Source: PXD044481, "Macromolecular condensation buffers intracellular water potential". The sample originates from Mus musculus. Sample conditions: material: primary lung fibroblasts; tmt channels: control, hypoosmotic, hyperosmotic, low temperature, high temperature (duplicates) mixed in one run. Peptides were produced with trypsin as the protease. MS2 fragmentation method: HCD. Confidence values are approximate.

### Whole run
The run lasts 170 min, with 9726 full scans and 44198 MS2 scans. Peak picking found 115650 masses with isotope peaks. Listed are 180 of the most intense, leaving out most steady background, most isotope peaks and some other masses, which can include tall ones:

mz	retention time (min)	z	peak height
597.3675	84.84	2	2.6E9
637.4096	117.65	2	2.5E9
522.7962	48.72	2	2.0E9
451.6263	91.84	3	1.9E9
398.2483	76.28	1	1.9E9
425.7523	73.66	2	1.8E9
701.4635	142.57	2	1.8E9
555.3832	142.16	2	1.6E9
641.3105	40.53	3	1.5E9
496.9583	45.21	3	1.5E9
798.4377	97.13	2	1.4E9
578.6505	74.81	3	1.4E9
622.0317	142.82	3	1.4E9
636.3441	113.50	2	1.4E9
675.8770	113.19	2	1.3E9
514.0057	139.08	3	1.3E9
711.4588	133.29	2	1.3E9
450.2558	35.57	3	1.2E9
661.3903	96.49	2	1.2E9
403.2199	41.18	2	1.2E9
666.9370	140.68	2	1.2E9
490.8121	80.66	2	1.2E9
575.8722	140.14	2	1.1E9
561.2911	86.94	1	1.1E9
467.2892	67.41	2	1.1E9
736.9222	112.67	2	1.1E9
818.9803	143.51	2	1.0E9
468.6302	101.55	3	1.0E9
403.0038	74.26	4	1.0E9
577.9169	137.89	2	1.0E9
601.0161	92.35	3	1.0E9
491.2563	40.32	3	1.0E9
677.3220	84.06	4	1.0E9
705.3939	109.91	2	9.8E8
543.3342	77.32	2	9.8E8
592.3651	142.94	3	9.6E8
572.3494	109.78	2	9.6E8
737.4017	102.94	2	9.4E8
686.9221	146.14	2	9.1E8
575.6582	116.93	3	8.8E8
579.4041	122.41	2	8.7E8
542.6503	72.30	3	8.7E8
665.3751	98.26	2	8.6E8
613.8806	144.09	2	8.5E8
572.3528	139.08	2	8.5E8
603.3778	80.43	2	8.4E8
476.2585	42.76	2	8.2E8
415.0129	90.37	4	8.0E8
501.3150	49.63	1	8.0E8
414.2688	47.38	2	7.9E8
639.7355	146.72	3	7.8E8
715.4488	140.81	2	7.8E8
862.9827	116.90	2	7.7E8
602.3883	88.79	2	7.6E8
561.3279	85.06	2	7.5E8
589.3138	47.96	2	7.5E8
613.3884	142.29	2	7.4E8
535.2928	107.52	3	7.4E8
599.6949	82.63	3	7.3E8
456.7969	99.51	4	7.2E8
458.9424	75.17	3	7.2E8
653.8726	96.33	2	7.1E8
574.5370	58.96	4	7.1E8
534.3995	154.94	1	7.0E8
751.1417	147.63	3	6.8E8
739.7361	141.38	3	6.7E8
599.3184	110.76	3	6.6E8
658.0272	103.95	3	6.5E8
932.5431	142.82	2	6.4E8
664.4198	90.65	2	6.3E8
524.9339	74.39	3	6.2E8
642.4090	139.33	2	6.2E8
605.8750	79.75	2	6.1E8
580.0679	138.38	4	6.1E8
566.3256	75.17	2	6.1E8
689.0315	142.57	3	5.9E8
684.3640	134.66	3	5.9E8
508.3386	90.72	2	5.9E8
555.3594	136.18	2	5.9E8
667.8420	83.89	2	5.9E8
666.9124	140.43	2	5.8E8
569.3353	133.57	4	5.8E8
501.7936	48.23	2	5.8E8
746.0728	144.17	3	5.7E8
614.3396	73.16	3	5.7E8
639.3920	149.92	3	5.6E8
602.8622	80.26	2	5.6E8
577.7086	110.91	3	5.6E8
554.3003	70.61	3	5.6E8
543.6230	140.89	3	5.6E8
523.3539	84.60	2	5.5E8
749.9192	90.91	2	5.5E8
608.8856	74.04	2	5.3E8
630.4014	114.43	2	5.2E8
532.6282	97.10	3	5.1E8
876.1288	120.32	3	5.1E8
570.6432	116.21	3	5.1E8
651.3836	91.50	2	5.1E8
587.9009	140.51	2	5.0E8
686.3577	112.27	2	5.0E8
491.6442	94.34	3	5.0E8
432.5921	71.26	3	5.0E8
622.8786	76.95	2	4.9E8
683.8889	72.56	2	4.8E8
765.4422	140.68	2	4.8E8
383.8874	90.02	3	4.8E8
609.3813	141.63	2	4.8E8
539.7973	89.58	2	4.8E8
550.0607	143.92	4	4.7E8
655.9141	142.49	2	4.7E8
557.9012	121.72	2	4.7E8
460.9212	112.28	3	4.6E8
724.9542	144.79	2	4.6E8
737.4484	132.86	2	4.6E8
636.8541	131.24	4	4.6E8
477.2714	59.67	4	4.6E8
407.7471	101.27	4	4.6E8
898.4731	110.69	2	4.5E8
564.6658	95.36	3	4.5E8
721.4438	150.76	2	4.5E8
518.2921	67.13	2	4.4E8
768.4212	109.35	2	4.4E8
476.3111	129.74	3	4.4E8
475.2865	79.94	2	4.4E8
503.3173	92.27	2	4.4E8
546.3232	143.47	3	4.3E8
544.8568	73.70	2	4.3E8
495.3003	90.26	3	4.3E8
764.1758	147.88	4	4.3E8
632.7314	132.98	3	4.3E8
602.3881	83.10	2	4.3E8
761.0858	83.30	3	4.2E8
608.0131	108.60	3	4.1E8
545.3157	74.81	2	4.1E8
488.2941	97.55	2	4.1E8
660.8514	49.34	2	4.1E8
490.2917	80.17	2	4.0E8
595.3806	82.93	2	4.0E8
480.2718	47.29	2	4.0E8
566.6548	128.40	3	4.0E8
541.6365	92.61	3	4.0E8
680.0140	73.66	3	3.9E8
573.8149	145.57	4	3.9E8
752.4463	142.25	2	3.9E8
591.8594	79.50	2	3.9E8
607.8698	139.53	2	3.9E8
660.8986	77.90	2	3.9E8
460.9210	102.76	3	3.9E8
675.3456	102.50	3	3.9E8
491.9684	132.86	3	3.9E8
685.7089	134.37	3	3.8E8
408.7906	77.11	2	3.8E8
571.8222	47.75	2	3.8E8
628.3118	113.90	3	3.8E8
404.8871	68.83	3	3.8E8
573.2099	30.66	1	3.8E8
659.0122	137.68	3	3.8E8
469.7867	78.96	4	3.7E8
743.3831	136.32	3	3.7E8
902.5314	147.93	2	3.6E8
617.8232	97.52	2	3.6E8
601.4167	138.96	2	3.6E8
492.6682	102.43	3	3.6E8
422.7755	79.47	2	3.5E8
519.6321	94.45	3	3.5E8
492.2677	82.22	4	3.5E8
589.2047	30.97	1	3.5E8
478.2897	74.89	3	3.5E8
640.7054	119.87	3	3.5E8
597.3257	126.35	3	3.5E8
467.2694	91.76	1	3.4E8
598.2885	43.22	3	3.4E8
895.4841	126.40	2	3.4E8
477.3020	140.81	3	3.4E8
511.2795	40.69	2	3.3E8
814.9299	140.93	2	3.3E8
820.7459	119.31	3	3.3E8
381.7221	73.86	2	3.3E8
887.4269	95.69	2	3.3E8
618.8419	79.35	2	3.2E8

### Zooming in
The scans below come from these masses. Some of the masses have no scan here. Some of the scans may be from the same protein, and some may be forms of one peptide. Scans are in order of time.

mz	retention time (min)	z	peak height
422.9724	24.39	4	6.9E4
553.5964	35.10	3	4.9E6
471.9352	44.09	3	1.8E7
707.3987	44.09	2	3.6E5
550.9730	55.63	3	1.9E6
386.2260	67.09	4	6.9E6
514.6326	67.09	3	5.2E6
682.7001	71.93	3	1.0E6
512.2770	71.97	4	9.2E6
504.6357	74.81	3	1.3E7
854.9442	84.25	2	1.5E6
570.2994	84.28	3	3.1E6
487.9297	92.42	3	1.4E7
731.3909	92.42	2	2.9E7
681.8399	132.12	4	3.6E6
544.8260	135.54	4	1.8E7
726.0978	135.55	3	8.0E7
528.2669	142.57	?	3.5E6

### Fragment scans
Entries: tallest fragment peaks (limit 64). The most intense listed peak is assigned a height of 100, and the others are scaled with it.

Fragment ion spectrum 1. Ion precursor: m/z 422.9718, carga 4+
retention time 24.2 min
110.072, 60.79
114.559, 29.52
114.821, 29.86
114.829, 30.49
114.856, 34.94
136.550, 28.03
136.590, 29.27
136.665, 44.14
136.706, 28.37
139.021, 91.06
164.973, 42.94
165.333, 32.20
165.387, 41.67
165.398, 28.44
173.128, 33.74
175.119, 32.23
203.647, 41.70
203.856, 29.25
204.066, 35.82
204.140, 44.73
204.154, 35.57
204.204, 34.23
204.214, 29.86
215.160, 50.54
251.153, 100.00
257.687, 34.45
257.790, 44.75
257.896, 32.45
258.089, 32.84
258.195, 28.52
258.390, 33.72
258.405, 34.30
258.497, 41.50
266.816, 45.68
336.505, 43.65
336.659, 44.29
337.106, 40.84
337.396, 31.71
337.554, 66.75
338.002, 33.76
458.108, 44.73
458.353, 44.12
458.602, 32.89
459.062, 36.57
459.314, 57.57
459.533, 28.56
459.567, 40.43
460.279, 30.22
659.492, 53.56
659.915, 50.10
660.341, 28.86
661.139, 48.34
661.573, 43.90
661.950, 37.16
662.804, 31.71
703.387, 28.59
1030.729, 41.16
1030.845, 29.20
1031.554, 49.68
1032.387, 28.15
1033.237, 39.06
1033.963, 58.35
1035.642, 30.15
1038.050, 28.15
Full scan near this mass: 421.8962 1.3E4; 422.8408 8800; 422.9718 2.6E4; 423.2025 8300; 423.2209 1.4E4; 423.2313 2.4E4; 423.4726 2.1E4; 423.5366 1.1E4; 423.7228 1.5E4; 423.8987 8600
Peak annotations: no ion series assigned
Putative IDs: unknown

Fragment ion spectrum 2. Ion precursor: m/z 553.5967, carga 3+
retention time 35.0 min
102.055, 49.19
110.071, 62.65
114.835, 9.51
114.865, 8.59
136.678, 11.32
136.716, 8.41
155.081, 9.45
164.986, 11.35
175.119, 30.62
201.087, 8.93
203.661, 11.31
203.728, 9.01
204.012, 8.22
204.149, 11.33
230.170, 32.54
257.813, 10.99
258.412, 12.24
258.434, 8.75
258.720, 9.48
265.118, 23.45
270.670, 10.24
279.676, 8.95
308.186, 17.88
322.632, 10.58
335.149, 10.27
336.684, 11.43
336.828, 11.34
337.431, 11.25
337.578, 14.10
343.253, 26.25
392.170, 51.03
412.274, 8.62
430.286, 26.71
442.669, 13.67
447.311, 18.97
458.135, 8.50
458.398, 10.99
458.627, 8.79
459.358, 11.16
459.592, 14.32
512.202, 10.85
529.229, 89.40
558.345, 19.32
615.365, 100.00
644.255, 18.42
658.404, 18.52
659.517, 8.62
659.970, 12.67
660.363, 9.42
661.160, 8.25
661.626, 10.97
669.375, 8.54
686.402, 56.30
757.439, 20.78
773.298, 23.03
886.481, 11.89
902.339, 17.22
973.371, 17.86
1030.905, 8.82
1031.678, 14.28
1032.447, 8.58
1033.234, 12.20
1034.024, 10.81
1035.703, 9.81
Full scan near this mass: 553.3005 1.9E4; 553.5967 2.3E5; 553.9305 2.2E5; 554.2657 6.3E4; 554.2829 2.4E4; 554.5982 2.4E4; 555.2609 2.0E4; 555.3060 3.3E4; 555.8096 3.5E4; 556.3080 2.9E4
Peak annotations:
175.119: y1 +R
335.149: y2 +C[+57.0215]
392.170: y3 +G
529.229: y4 +H
265.118: y4++
644.255: y5 +D
322.632: y5++
773.298: y6 +E
902.339: y7 +E
973.371: y8 +A
343.253: b1 +[+229.1629]-L
430.286: b2 +S
558.345: b3 +Q
615.365: b4 +G
686.402: b5 +A
757.439: b6 +A
886.481: b7 +E
512.202: y4-NH3
442.669: y7-H2O++
412.274: b2-H2O
669.375: b5-NH3
658.404: a5
201.087: int(AE)
102.055: imm. E
110.071: imm. H
230.170: intact tag
Putative IDs:
- [+229.1629]-LSQGAAEEDHGC[+57.0215]R [very strong]

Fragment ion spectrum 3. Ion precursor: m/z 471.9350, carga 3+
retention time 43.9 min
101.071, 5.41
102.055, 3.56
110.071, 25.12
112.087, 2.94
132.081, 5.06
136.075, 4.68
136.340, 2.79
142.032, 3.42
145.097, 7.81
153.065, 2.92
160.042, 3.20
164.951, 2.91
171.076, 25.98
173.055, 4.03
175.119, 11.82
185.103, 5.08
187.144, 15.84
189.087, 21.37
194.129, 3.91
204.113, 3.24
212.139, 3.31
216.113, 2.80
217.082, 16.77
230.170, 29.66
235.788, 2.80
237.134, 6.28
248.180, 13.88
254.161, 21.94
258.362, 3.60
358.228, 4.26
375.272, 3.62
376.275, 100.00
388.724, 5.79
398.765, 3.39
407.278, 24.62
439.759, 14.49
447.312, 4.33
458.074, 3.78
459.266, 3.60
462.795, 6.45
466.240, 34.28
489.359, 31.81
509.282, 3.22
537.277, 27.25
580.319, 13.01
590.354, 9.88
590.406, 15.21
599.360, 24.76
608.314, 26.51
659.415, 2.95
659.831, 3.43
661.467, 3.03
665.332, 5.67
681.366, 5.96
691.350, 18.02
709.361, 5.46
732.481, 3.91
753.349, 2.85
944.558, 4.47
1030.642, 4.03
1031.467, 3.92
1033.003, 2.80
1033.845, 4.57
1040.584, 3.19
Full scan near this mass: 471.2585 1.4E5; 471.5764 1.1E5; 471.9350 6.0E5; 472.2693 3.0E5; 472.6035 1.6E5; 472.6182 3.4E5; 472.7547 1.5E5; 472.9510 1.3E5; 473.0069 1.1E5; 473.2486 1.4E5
Peak annotations:
376.275: y1 +K[+229.1629]
489.359: y2 +I
590.406: y3 +T
732.481: y5 +AA
944.558: y7 +PD
599.360: y9++ +PR
217.082: b2 +TD
753.349: b7
358.228: y5-NH3++
590.354: y9-H2O++
189.087: a2
466.240: int(DPRP)
537.277: int(PRPDA)
608.314: int(PRPDAA)
112.087: imm. R-NH3
230.170: intact tag
Putative IDs:
- TDPRPDAATIK[+229.1629] [very strong]

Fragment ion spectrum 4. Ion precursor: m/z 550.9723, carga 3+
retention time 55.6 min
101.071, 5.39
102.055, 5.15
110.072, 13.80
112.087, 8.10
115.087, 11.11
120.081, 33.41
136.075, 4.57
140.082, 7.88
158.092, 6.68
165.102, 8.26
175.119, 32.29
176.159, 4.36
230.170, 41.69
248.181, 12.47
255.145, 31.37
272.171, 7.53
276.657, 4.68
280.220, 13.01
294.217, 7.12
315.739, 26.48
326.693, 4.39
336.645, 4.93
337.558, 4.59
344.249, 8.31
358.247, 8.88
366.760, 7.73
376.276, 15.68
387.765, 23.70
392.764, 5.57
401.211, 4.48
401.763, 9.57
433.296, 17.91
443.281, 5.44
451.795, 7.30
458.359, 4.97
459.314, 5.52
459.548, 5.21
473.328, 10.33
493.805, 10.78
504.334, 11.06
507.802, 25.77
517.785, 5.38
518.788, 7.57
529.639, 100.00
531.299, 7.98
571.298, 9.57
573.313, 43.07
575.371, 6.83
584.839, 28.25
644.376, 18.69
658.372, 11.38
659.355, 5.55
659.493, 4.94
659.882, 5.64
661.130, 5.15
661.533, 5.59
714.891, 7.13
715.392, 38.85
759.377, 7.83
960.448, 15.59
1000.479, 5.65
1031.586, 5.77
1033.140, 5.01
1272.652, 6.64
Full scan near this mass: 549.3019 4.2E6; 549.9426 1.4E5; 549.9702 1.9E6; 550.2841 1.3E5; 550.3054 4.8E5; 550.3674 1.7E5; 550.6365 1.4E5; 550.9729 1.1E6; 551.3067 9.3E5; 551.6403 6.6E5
Peak annotations:
175.119: y1 +R
272.171: y2 +P
573.313: y5 +PGF
294.217: b1++ +[+229.1629]-K[+229.1629]
358.247: b2++ +Q
401.763: b3++ +S
158.092: y1-NH3
255.145: y2-NH3
1000.479: y9-CH4SO
529.639: precursor-CH4SO+++
101.071: imm. Q
102.055: imm. E
112.087: imm. R-NH3
120.081: imm. F
230.170: intact tag
Putative IDs:
- [+229.1629]-K[+229.1629]QSM[+15.9949]EPGFPR [very strong]

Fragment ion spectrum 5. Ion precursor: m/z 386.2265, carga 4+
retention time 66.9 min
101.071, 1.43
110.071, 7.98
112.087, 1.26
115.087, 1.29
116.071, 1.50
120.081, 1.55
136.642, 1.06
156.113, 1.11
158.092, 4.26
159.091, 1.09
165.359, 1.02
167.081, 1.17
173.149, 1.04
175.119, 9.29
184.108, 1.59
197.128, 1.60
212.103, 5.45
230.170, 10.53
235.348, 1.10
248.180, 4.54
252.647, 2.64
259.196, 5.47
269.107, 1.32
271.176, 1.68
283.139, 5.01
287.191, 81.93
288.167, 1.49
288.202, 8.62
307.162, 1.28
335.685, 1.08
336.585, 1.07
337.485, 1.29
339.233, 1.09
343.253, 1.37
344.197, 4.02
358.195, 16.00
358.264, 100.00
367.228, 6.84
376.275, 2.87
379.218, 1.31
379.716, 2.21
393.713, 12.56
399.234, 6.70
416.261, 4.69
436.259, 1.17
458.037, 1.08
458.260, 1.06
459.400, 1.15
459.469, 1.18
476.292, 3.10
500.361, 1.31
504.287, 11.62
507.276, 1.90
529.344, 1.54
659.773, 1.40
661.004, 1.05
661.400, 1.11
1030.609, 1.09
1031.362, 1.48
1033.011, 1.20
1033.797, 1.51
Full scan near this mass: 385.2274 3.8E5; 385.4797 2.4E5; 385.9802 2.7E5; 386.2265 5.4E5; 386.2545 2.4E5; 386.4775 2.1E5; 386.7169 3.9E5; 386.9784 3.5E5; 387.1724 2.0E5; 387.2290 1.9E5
Peak annotations:
175.119: y1 +R
288.202: y2 +L
416.261: y3 +Q
529.344: y4 +L
367.228: b1 +[+229.1629]-H
504.287: b2 +H
252.647: b2++
358.195: b4++ +PN
393.713: b5++ +A
507.276: b7++ +LN
158.092: y1-NH3
271.176: y2-NH3
399.234: y3-NH3
339.233: a1
476.292: a2
283.139: int(PNA)
101.071: imm. Q
110.071: imm. H
112.087: imm. R-NH3
230.170: intact tag
Putative IDs:
- [+229.1629]-HHPNALNLQLR [very strong]

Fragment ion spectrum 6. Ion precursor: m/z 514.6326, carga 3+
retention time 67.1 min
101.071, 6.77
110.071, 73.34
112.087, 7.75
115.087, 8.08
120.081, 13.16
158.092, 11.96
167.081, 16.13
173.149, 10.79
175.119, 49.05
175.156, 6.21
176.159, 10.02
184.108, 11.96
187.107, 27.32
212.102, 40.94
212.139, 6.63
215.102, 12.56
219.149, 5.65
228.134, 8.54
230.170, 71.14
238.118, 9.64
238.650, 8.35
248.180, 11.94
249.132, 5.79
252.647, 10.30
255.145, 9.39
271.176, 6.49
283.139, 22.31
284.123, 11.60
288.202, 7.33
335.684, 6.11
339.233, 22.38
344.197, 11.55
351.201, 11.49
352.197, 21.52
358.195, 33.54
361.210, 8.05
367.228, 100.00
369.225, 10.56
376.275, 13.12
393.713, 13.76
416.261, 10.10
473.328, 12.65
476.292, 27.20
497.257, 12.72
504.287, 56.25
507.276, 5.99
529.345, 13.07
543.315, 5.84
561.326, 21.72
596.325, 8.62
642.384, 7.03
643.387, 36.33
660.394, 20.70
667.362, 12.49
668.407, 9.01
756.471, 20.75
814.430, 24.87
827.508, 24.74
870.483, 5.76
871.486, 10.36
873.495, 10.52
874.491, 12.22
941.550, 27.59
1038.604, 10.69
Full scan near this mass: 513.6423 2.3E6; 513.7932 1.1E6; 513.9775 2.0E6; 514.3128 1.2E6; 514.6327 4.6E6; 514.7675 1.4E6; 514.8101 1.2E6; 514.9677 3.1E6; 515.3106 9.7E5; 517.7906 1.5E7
Same neutral mass as scan 5, at another charge and at about the same time. The peaks in common include scan 5's b2++, b4++, b5++, b7++, y1, y2, y3 and y4.
Peak annotations:
175.119: y1 +R
288.202: y2 +L
416.261: y3 +Q
529.345: y4 +L
643.387: y5 +N
756.471: y6 +L
827.508: y7 +A
941.550: y8 +N
1038.604: y9 +P
367.228: b1 +[+229.1629]-H
504.287: b2 +H
252.647: b2++
358.195: b4++ +PN
393.713: b5++ +A
507.276: b7++ +LN
158.092: y1-NH3
271.176: y2-NH3
339.233: a1
476.292: a2
184.108: int(PN-CO)
212.102: int(PN)
228.134: int(LN)
283.139: int(PNA)
101.071: imm. Q
110.071: imm. H
112.087: imm. R-NH3
230.170: intact tag
Putative IDs:
- [+229.1629]-HHPNALNLQLR [very strong]

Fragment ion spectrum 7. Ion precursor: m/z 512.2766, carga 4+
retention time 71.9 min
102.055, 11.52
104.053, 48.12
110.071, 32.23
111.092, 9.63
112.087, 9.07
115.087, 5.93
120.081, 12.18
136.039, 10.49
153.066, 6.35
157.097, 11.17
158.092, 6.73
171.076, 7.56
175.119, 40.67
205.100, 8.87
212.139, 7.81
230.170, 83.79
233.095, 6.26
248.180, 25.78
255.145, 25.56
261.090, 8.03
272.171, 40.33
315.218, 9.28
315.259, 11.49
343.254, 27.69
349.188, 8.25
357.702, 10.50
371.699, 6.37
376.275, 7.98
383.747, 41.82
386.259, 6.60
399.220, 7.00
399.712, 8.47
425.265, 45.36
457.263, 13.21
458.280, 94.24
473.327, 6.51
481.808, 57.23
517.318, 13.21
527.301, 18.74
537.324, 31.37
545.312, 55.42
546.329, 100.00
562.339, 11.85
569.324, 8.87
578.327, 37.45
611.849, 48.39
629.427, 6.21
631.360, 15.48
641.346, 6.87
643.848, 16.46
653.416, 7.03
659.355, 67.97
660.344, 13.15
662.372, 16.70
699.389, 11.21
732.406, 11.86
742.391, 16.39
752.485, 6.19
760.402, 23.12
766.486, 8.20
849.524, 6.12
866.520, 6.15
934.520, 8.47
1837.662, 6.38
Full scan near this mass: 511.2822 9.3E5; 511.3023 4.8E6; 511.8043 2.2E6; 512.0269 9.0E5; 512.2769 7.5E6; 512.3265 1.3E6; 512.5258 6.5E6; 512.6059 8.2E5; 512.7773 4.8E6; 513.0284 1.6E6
Peak annotations:
175.119: y1 +R
272.171: y2 +P
629.427: y3 +K[+229.1629]
315.218: y3++
766.486: y4 +H
383.747: y4++
457.263: y5++ +M[+15.9949]
578.327: y7++ +EL
643.848: y8++ +M
343.254: b1 +[+229.1629]-L
458.280: b2 +D
545.312: b3 +S
659.355: b4 +N
760.402: b5 +T
158.092: y1-NH3
255.145: y2-NH3
849.524: y5-CH4SO
425.265: y5-CH4SO++
546.329: y7-CH4SO++
569.324: y7-H2O++
611.849: y8-CH4SO++
527.301: b3-H2O
641.346: b4-H2O
742.391: b5-H2O
315.259: a1
517.318: a3
631.360: a4
732.406: a5
205.100: int(TM-CO)
233.095: int(TM)
261.090: int(ME)
102.055: imm. E
104.053: imm. M
110.071: imm. H
112.087: imm. R-NH3
230.170: intact tag
Putative IDs:
- [+229.1629]-LDSNTMELM[+15.9949]HK[+229.1629]PR [very strong]

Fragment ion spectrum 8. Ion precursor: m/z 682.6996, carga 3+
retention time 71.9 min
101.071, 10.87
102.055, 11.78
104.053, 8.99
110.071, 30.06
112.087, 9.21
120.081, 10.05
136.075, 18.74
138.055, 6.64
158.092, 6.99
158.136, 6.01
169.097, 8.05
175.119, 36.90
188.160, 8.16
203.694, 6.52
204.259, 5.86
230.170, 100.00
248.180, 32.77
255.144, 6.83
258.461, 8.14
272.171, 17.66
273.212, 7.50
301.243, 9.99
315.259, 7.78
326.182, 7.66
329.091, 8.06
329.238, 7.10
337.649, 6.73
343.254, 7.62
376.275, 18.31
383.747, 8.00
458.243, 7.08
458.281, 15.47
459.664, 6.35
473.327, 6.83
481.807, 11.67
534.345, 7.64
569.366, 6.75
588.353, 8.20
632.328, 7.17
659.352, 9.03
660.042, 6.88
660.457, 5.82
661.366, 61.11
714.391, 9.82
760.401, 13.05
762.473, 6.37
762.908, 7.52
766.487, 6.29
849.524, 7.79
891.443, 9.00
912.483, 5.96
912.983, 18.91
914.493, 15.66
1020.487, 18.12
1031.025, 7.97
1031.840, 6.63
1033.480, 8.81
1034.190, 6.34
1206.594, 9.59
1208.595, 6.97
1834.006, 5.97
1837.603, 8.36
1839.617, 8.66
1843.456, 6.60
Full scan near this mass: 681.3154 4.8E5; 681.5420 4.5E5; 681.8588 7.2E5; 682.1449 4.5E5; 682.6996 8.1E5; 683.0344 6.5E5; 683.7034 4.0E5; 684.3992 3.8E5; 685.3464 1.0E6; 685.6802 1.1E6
The same neutral mass as scan 7, at another charge and at about the same time. The peaks in common include that scan's b1, b2, b4, b5, y1, y2, y4 and y4++.
Peak annotations:
175.119: y1 +R
272.171: y2 +P
766.487: y4 +HK[+229.1629]
383.747: y4++
343.254: b1 +[+229.1629]-L
458.281: b2 +D
659.352: b4 +SN
760.401: b5 +T
891.443: b6 +M
1020.487: b7 +E
158.092: y1-NH3
255.144: y2-NH3
849.524: y5-CH4SO
315.259: a1
661.366: precursor-CH4SO+++
102.055: imm. E
104.053: imm. M
110.071: imm. H
112.087: imm. R-NH3
230.170: intact tag
Putative IDs:
- [+229.1629]-LDSNTMELM[+15.9949]HK[+229.1629]PR [very strong]

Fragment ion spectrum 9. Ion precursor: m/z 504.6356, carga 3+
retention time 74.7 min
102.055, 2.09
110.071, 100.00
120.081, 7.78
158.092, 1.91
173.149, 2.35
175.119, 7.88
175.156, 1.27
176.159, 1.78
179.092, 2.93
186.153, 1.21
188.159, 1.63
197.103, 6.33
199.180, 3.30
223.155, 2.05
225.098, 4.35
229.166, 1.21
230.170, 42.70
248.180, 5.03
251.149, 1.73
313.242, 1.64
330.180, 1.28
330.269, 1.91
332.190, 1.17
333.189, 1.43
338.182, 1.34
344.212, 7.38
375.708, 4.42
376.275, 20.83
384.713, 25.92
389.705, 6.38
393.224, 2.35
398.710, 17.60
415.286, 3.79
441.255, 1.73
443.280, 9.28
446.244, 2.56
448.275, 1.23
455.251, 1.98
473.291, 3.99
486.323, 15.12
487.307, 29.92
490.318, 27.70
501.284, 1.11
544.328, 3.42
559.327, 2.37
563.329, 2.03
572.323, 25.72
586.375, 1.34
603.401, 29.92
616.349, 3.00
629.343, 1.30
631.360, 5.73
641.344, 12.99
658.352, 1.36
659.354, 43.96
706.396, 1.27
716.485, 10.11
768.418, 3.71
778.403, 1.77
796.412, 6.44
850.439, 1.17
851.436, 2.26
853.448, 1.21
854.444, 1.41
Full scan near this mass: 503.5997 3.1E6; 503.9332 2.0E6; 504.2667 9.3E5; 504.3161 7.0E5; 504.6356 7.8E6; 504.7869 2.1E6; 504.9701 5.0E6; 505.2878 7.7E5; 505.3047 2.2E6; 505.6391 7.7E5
Peak annotations:
376.275: y1 +K[+229.1629]
490.318: y2 +N
603.401: y3 +L
716.485: y4 +L
344.212: b1 +[+229.1629]-N
443.280: b2 +V
572.323: b3 +E
659.354: b4 +S
796.412: b5 +H
398.710: b5++
455.251: b6++ +L
473.291: y2-NH3
586.375: y3-NH3
641.344: b4-H2O
778.403: b5-H2O
389.705: b5-H2O++
446.244: b6-H2O++
415.286: a2
544.328: a3
631.360: a4
768.418: a5
197.103: int(SH-CO)
223.155: int(HL-CO)
225.098: int(SH)
251.149: int(HL)
338.182: int(SHL)
102.055: imm. E
110.071: imm. H
230.170: intact tag
Putative IDs:
- [+229.1629]-NVESHLLNK[+229.1629] [very strong]

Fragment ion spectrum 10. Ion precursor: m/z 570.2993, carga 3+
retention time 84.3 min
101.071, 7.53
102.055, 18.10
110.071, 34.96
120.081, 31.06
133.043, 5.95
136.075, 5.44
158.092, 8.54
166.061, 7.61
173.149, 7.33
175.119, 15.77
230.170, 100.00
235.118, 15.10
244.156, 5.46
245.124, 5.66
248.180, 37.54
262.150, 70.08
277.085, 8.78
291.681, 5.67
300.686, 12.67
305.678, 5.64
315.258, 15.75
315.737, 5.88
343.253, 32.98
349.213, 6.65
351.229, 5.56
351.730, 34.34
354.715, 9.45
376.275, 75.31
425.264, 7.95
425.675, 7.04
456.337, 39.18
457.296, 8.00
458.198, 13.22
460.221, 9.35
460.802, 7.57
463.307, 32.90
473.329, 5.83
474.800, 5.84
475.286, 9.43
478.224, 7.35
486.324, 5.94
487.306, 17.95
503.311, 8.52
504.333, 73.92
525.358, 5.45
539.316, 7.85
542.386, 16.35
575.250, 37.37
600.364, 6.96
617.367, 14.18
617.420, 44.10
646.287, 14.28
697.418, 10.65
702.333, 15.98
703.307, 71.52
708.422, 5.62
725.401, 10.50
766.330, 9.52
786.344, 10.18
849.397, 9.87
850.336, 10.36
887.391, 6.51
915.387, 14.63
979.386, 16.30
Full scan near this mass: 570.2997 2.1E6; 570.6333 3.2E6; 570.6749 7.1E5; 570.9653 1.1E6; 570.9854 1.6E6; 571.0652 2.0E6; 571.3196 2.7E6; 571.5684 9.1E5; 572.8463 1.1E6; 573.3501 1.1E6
Peak annotations:
376.275: y1 +K[+229.1629]
504.333: y2 +Q
617.420: y3 +L
460.221: b2 +[+229.1629]-DD
575.250: b3 +D
646.287: b4 +A
703.307: b5 +G
850.336: b6 +M[+15.9949]
979.386: b7 +E
486.324: y2-H2O
487.306: y2-NH3
244.156: y2-NH3++
786.344: b6-CH4SO
915.387: b7-CH4SO
101.071: imm. Q
102.055: imm. E
230.170: intact tag
Putative IDs:
- [+229.1629]-DDDAGM[+15.9949]ELLQK[+229.1629] [very strong]

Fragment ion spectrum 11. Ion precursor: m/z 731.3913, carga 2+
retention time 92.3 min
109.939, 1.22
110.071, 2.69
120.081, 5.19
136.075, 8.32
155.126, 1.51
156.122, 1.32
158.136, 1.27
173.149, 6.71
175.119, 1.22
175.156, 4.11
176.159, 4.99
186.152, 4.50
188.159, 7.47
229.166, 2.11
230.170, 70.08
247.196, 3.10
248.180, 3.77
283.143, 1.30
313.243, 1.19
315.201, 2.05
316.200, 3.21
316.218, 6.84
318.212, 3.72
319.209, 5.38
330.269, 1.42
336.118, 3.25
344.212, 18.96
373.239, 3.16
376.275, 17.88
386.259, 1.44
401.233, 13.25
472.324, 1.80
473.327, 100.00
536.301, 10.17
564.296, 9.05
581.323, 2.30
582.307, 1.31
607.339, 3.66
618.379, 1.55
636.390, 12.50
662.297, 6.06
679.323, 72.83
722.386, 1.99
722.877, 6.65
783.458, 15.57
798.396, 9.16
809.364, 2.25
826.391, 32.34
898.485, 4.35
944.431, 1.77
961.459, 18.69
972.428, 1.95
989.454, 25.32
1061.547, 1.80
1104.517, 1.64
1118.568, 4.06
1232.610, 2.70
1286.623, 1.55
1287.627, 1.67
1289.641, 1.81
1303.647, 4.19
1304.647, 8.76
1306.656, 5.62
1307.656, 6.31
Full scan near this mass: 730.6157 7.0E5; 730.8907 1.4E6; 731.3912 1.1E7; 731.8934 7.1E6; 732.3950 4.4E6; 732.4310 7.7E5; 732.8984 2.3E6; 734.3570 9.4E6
Peak annotations:
376.275: y1 +K[+229.1629]
473.327: y2 +P
636.390: y3 +Y
783.458: y4 +F
898.485: y5 +D
1061.547: y6 +Y
1118.568: y7 +G
344.212: b1 +[+229.1629]-N
401.233: b2 +G
564.296: b3 +Y
679.323: b4 +D
826.391: b5 +F
989.454: b6 +Y
618.379: y3-H2O
662.297: b4-NH3
809.364: b5-NH3
972.428: b6-NH3
316.218: a1
373.239: a2
536.301: a3
798.396: a5
961.459: a6
722.386: precursor-H2O++
722.877: precursor-NH3++
336.118: int(GYD)
120.081: imm. F
136.075: imm. Y
230.170: intact tag
Putative IDs:
- [+229.1629]-NGYDFYPK[+229.1629] [very strong]

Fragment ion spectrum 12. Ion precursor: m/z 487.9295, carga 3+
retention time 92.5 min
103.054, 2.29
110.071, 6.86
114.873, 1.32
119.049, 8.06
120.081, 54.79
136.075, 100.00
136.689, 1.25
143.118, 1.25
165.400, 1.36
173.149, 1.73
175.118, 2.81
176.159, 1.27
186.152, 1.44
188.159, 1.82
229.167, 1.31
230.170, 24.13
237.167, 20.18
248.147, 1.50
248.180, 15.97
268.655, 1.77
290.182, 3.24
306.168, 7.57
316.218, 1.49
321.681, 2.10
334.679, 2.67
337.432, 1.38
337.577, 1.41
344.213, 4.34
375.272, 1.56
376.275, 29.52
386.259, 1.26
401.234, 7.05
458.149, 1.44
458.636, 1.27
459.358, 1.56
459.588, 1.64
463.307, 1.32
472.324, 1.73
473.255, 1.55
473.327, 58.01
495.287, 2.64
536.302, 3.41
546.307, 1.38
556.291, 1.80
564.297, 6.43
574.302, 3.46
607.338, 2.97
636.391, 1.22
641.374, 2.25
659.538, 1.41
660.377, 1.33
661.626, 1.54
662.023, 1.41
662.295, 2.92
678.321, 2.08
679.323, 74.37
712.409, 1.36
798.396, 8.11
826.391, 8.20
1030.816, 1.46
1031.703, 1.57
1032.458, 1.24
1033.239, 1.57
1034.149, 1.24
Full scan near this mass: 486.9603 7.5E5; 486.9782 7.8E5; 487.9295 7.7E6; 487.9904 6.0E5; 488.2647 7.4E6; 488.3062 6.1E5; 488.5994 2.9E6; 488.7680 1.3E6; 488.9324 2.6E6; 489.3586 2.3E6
The same neutral mass as scan 11, at another charge and at about the same time. Shared peaks include that scan's b1, b2, b3, b4, b5, y1, y2 and y3.
Peak annotations:
376.275: y1 +K[+229.1629]
473.327: y2 +P
237.167: y2++
636.391: y3 +Y
344.213: b1 +[+229.1629]-N
401.234: b2 +G
564.297: b3 +Y
679.323: b4 +D
826.391: b5 +F
662.295: b4-NH3
316.218: a1
536.302: a3
798.396: a5
120.081: imm. F
136.075: imm. Y
230.170: intact tag
Putative IDs:
- [+229.1629]-NGYDFYPK[+229.1629] [very strong]

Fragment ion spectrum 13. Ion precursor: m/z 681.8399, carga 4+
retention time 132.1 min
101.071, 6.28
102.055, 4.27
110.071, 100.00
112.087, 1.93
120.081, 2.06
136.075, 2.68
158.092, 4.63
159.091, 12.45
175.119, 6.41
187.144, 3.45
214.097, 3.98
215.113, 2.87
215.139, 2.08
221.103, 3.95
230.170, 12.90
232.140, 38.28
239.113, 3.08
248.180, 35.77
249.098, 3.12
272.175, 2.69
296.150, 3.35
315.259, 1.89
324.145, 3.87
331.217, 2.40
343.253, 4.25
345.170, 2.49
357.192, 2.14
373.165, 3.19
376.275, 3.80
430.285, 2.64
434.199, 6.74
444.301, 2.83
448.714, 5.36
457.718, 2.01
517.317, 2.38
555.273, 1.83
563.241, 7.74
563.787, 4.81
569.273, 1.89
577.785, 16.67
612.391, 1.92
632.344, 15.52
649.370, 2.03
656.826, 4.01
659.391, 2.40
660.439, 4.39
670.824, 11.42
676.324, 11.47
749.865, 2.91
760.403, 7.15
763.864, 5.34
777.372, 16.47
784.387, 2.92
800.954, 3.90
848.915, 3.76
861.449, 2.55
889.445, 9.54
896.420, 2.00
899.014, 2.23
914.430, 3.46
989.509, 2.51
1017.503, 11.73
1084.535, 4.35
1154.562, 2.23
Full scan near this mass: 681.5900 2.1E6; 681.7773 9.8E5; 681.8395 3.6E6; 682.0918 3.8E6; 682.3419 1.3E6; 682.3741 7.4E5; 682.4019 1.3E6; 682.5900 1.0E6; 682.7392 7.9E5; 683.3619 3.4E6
Peak annotations:
175.119: y1 +R
232.140: y2 +G
434.199: y4 +SD
563.241: y5 +E
676.324: y6 +L
777.372: y7 +T
914.430: y8 +H
457.718: y8++
1084.535: y10 +GL
343.253: b1 +[+229.1629]-L
430.285: b2 +S
517.317: b3 +S
632.344: b4 +D
760.403: b5 +Q
889.445: b6 +E
1017.503: b7 +Q
1154.562: b8 +H
577.785: b8++
670.824: b9++ +W
763.864: b10++ +W
848.915: b12++ +IG
158.092: y1-NH3
215.113: y2-NH3
896.420: y8-H2O
448.714: y8-H2O++
569.273: b8-NH3++
315.259: a1
861.449: a6
989.509: a7
187.144: int(TL-CO)
215.139: int(TL)
221.103: int(HT-H2O)
239.113: int(HT)
296.150: int(HW-CO)
324.145: int(HW)
345.170: int(WW-CO)
357.192: int(WIG)
373.165: int(WW)
101.071: imm. Q
102.055: imm. E
110.071: imm. H
112.087: imm. R-NH3
159.091: imm. W
230.170: intact tag
Putative IDs:
- [+229.1629]-LSSDQEQHWWIGLHTLESDGR isolated at M+1 [very strong]

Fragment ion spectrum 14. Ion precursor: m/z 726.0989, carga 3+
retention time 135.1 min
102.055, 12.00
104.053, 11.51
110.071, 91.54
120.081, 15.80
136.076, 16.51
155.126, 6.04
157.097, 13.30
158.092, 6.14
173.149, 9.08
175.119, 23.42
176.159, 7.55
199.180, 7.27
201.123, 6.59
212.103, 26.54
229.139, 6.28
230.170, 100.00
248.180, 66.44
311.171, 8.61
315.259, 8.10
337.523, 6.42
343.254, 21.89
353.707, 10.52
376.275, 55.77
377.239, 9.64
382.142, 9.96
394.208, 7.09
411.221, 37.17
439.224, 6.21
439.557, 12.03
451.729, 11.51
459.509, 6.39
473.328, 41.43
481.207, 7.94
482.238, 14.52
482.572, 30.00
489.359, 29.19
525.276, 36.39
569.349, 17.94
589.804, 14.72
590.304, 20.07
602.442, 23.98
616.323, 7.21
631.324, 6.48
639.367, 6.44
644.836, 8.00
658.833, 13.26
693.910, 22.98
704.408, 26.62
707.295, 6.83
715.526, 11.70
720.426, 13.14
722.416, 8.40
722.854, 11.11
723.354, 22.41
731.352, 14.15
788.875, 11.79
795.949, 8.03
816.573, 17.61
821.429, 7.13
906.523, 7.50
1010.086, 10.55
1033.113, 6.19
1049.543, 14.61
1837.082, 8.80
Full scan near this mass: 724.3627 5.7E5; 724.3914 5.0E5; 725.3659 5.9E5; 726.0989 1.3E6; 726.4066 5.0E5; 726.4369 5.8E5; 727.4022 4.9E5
Peak annotations:
376.275: y1 +K[+229.1629]
489.359: y2 +L
602.442: y3 +I
715.526: y4 +I
816.573: y5 +T
343.254: b1 +[+229.1629]-I
569.349: b3 +PE
353.707: b4++ +H
821.429: b5 +D
411.221: b5++
1049.543: b7 +LD
525.276: b7++
315.259: a1
311.171: int(PNV)
707.295: int(PEHDLD)
102.055: imm. E
110.071: imm. H
230.170: intact tag
Putative IDs:
- [+229.1629]-IPEHDLDPNVTIILK[+229.1629] isolated at M+1 [strong]

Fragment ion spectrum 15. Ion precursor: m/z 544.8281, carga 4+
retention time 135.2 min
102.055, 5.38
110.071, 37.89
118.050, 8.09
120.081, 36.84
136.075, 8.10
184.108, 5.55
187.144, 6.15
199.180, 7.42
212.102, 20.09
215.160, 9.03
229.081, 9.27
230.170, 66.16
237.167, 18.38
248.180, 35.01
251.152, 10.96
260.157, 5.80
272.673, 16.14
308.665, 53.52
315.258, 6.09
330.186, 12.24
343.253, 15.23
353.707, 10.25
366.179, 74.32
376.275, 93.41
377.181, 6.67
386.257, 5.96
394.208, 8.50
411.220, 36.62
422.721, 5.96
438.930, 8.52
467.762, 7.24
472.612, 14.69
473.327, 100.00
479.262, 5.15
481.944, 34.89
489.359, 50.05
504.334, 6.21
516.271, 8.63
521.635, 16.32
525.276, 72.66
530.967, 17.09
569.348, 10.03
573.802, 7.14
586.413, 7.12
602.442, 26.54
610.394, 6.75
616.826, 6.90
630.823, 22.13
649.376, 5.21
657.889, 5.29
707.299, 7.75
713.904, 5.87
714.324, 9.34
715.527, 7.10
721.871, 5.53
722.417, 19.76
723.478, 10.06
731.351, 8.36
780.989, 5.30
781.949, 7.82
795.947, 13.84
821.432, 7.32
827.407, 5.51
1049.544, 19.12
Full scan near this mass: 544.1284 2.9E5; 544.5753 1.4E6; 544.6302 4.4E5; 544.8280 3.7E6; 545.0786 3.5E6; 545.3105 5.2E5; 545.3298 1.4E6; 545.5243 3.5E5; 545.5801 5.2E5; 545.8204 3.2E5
Peak annotations:
376.275: y1 +K[+229.1629]
473.327: y2 +P
237.167: y2++
586.413: y3 +L
610.394: y6++ +K[+229.1629]EF
723.478: y8++ +II
780.989: y9++ +D
251.152: b2++ +[+229.1629]-RD
308.665: b3++ +D
731.351: b4 +D
366.179: b4++
422.721: b5++ +I
479.262: b6++ +I
657.889: b7++ +K[+229.1629]
438.930: b7+++
722.417: b8++ +E
481.944: b8+++
795.947: b9++ +F
530.967: b9+++
714.324: b4-NH3
827.407: b5-NH3
649.376: b7-NH3++
713.904: b8-NH3++
102.055: imm. E
120.081: imm. F
230.170: intact tag
Putative IDs:
- [+229.1629]-RDDDIIK[+229.1629]EFLPK[+229.1629] [very strong]
Likely co-fragmented peptide: [+229.1629]-IPEHDLDPNVTIILK[+229.1629] (4+), giving y2 489.359, b3 569.348, y3 602.442, y4 715.527, b5 821.432, b7 1049.544

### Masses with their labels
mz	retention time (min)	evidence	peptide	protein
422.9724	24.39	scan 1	unknown	-
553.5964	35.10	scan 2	[+229.1629]-LSQGAAEEDHGC[+57.0215]R	Mrc2
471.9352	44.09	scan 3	TDPRPDAATIK[+229.1629]	Tpp2
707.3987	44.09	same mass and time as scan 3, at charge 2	TDPRPDAATIK[+229.1629]	Tpp2
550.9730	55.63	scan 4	[+229.1629]-K[+229.1629]QSM[+15.9949]EPGFPR	Mmp3
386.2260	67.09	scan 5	[+229.1629]-HHPNALNLQLR	Anapc1
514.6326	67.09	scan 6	[+229.1629]-HHPNALNLQLR	Anapc1
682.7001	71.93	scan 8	[+229.1629]-LDSNTMELM[+15.9949]HK[+229.1629]PR	Mmp3 (or a close relative)
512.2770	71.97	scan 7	[+229.1629]-LDSNTMELM[+15.9949]HK[+229.1629]PR	Mmp3 (or a close relative)
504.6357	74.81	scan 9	[+229.1629]-NVESHLLNK[+229.1629]	Anapc1
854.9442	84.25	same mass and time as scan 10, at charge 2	[+229.1629]-DDDAGM[+15.9949]ELLQK[+229.1629]	Mmp3
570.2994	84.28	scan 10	[+229.1629]-DDDAGM[+15.9949]ELLQK[+229.1629]	Mmp3
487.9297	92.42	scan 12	[+229.1629]-NGYDFYPK[+229.1629]	Tpp2
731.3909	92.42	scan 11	[+229.1629]-NGYDFYPK[+229.1629]	Tpp2
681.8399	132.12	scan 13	[+229.1629]-LSSDQEQHWWIGLHTLESDGR isolated at M+1	Mrc2
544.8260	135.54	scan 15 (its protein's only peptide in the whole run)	[+229.1629]-RDDDIIK[+229.1629]EFLPK[+229.1629]	Ldah (rests on one peptide)
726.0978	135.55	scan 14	[+229.1629]-IPEHDLDPNVTIILK[+229.1629] isolated at M+1	Rrbp1
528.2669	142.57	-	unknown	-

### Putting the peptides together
- Scans 2 and 13: 2 peptides of C-type mannose receptor 2 (Mrc2, Q64449). These scans cover residues 509-521 and 878-898 of its 1479 residues.
- Scans 3, 11 and 12: 2 peptides of Tripeptidyl-peptidase 2 (Tpp2, Q64514). These scans cover residues 116-123 and 1113-1123 of its 1262 residues.
- Scans 4, 7, 8 and 10: 3 peptides of Stromelysin-1 (Mmp3, P28862). These scans cover residues 26-36, 79-91 and 415-424 of its 477 residues. 1 of the peptides could also come from a close relative.
- Scans 5, 6 and 9: 2 peptides of Anaphase-promoting complex subunit 1 (Anapc1, P53995). These scans cover residues 30-40 and 718-726 of its 1944 residues.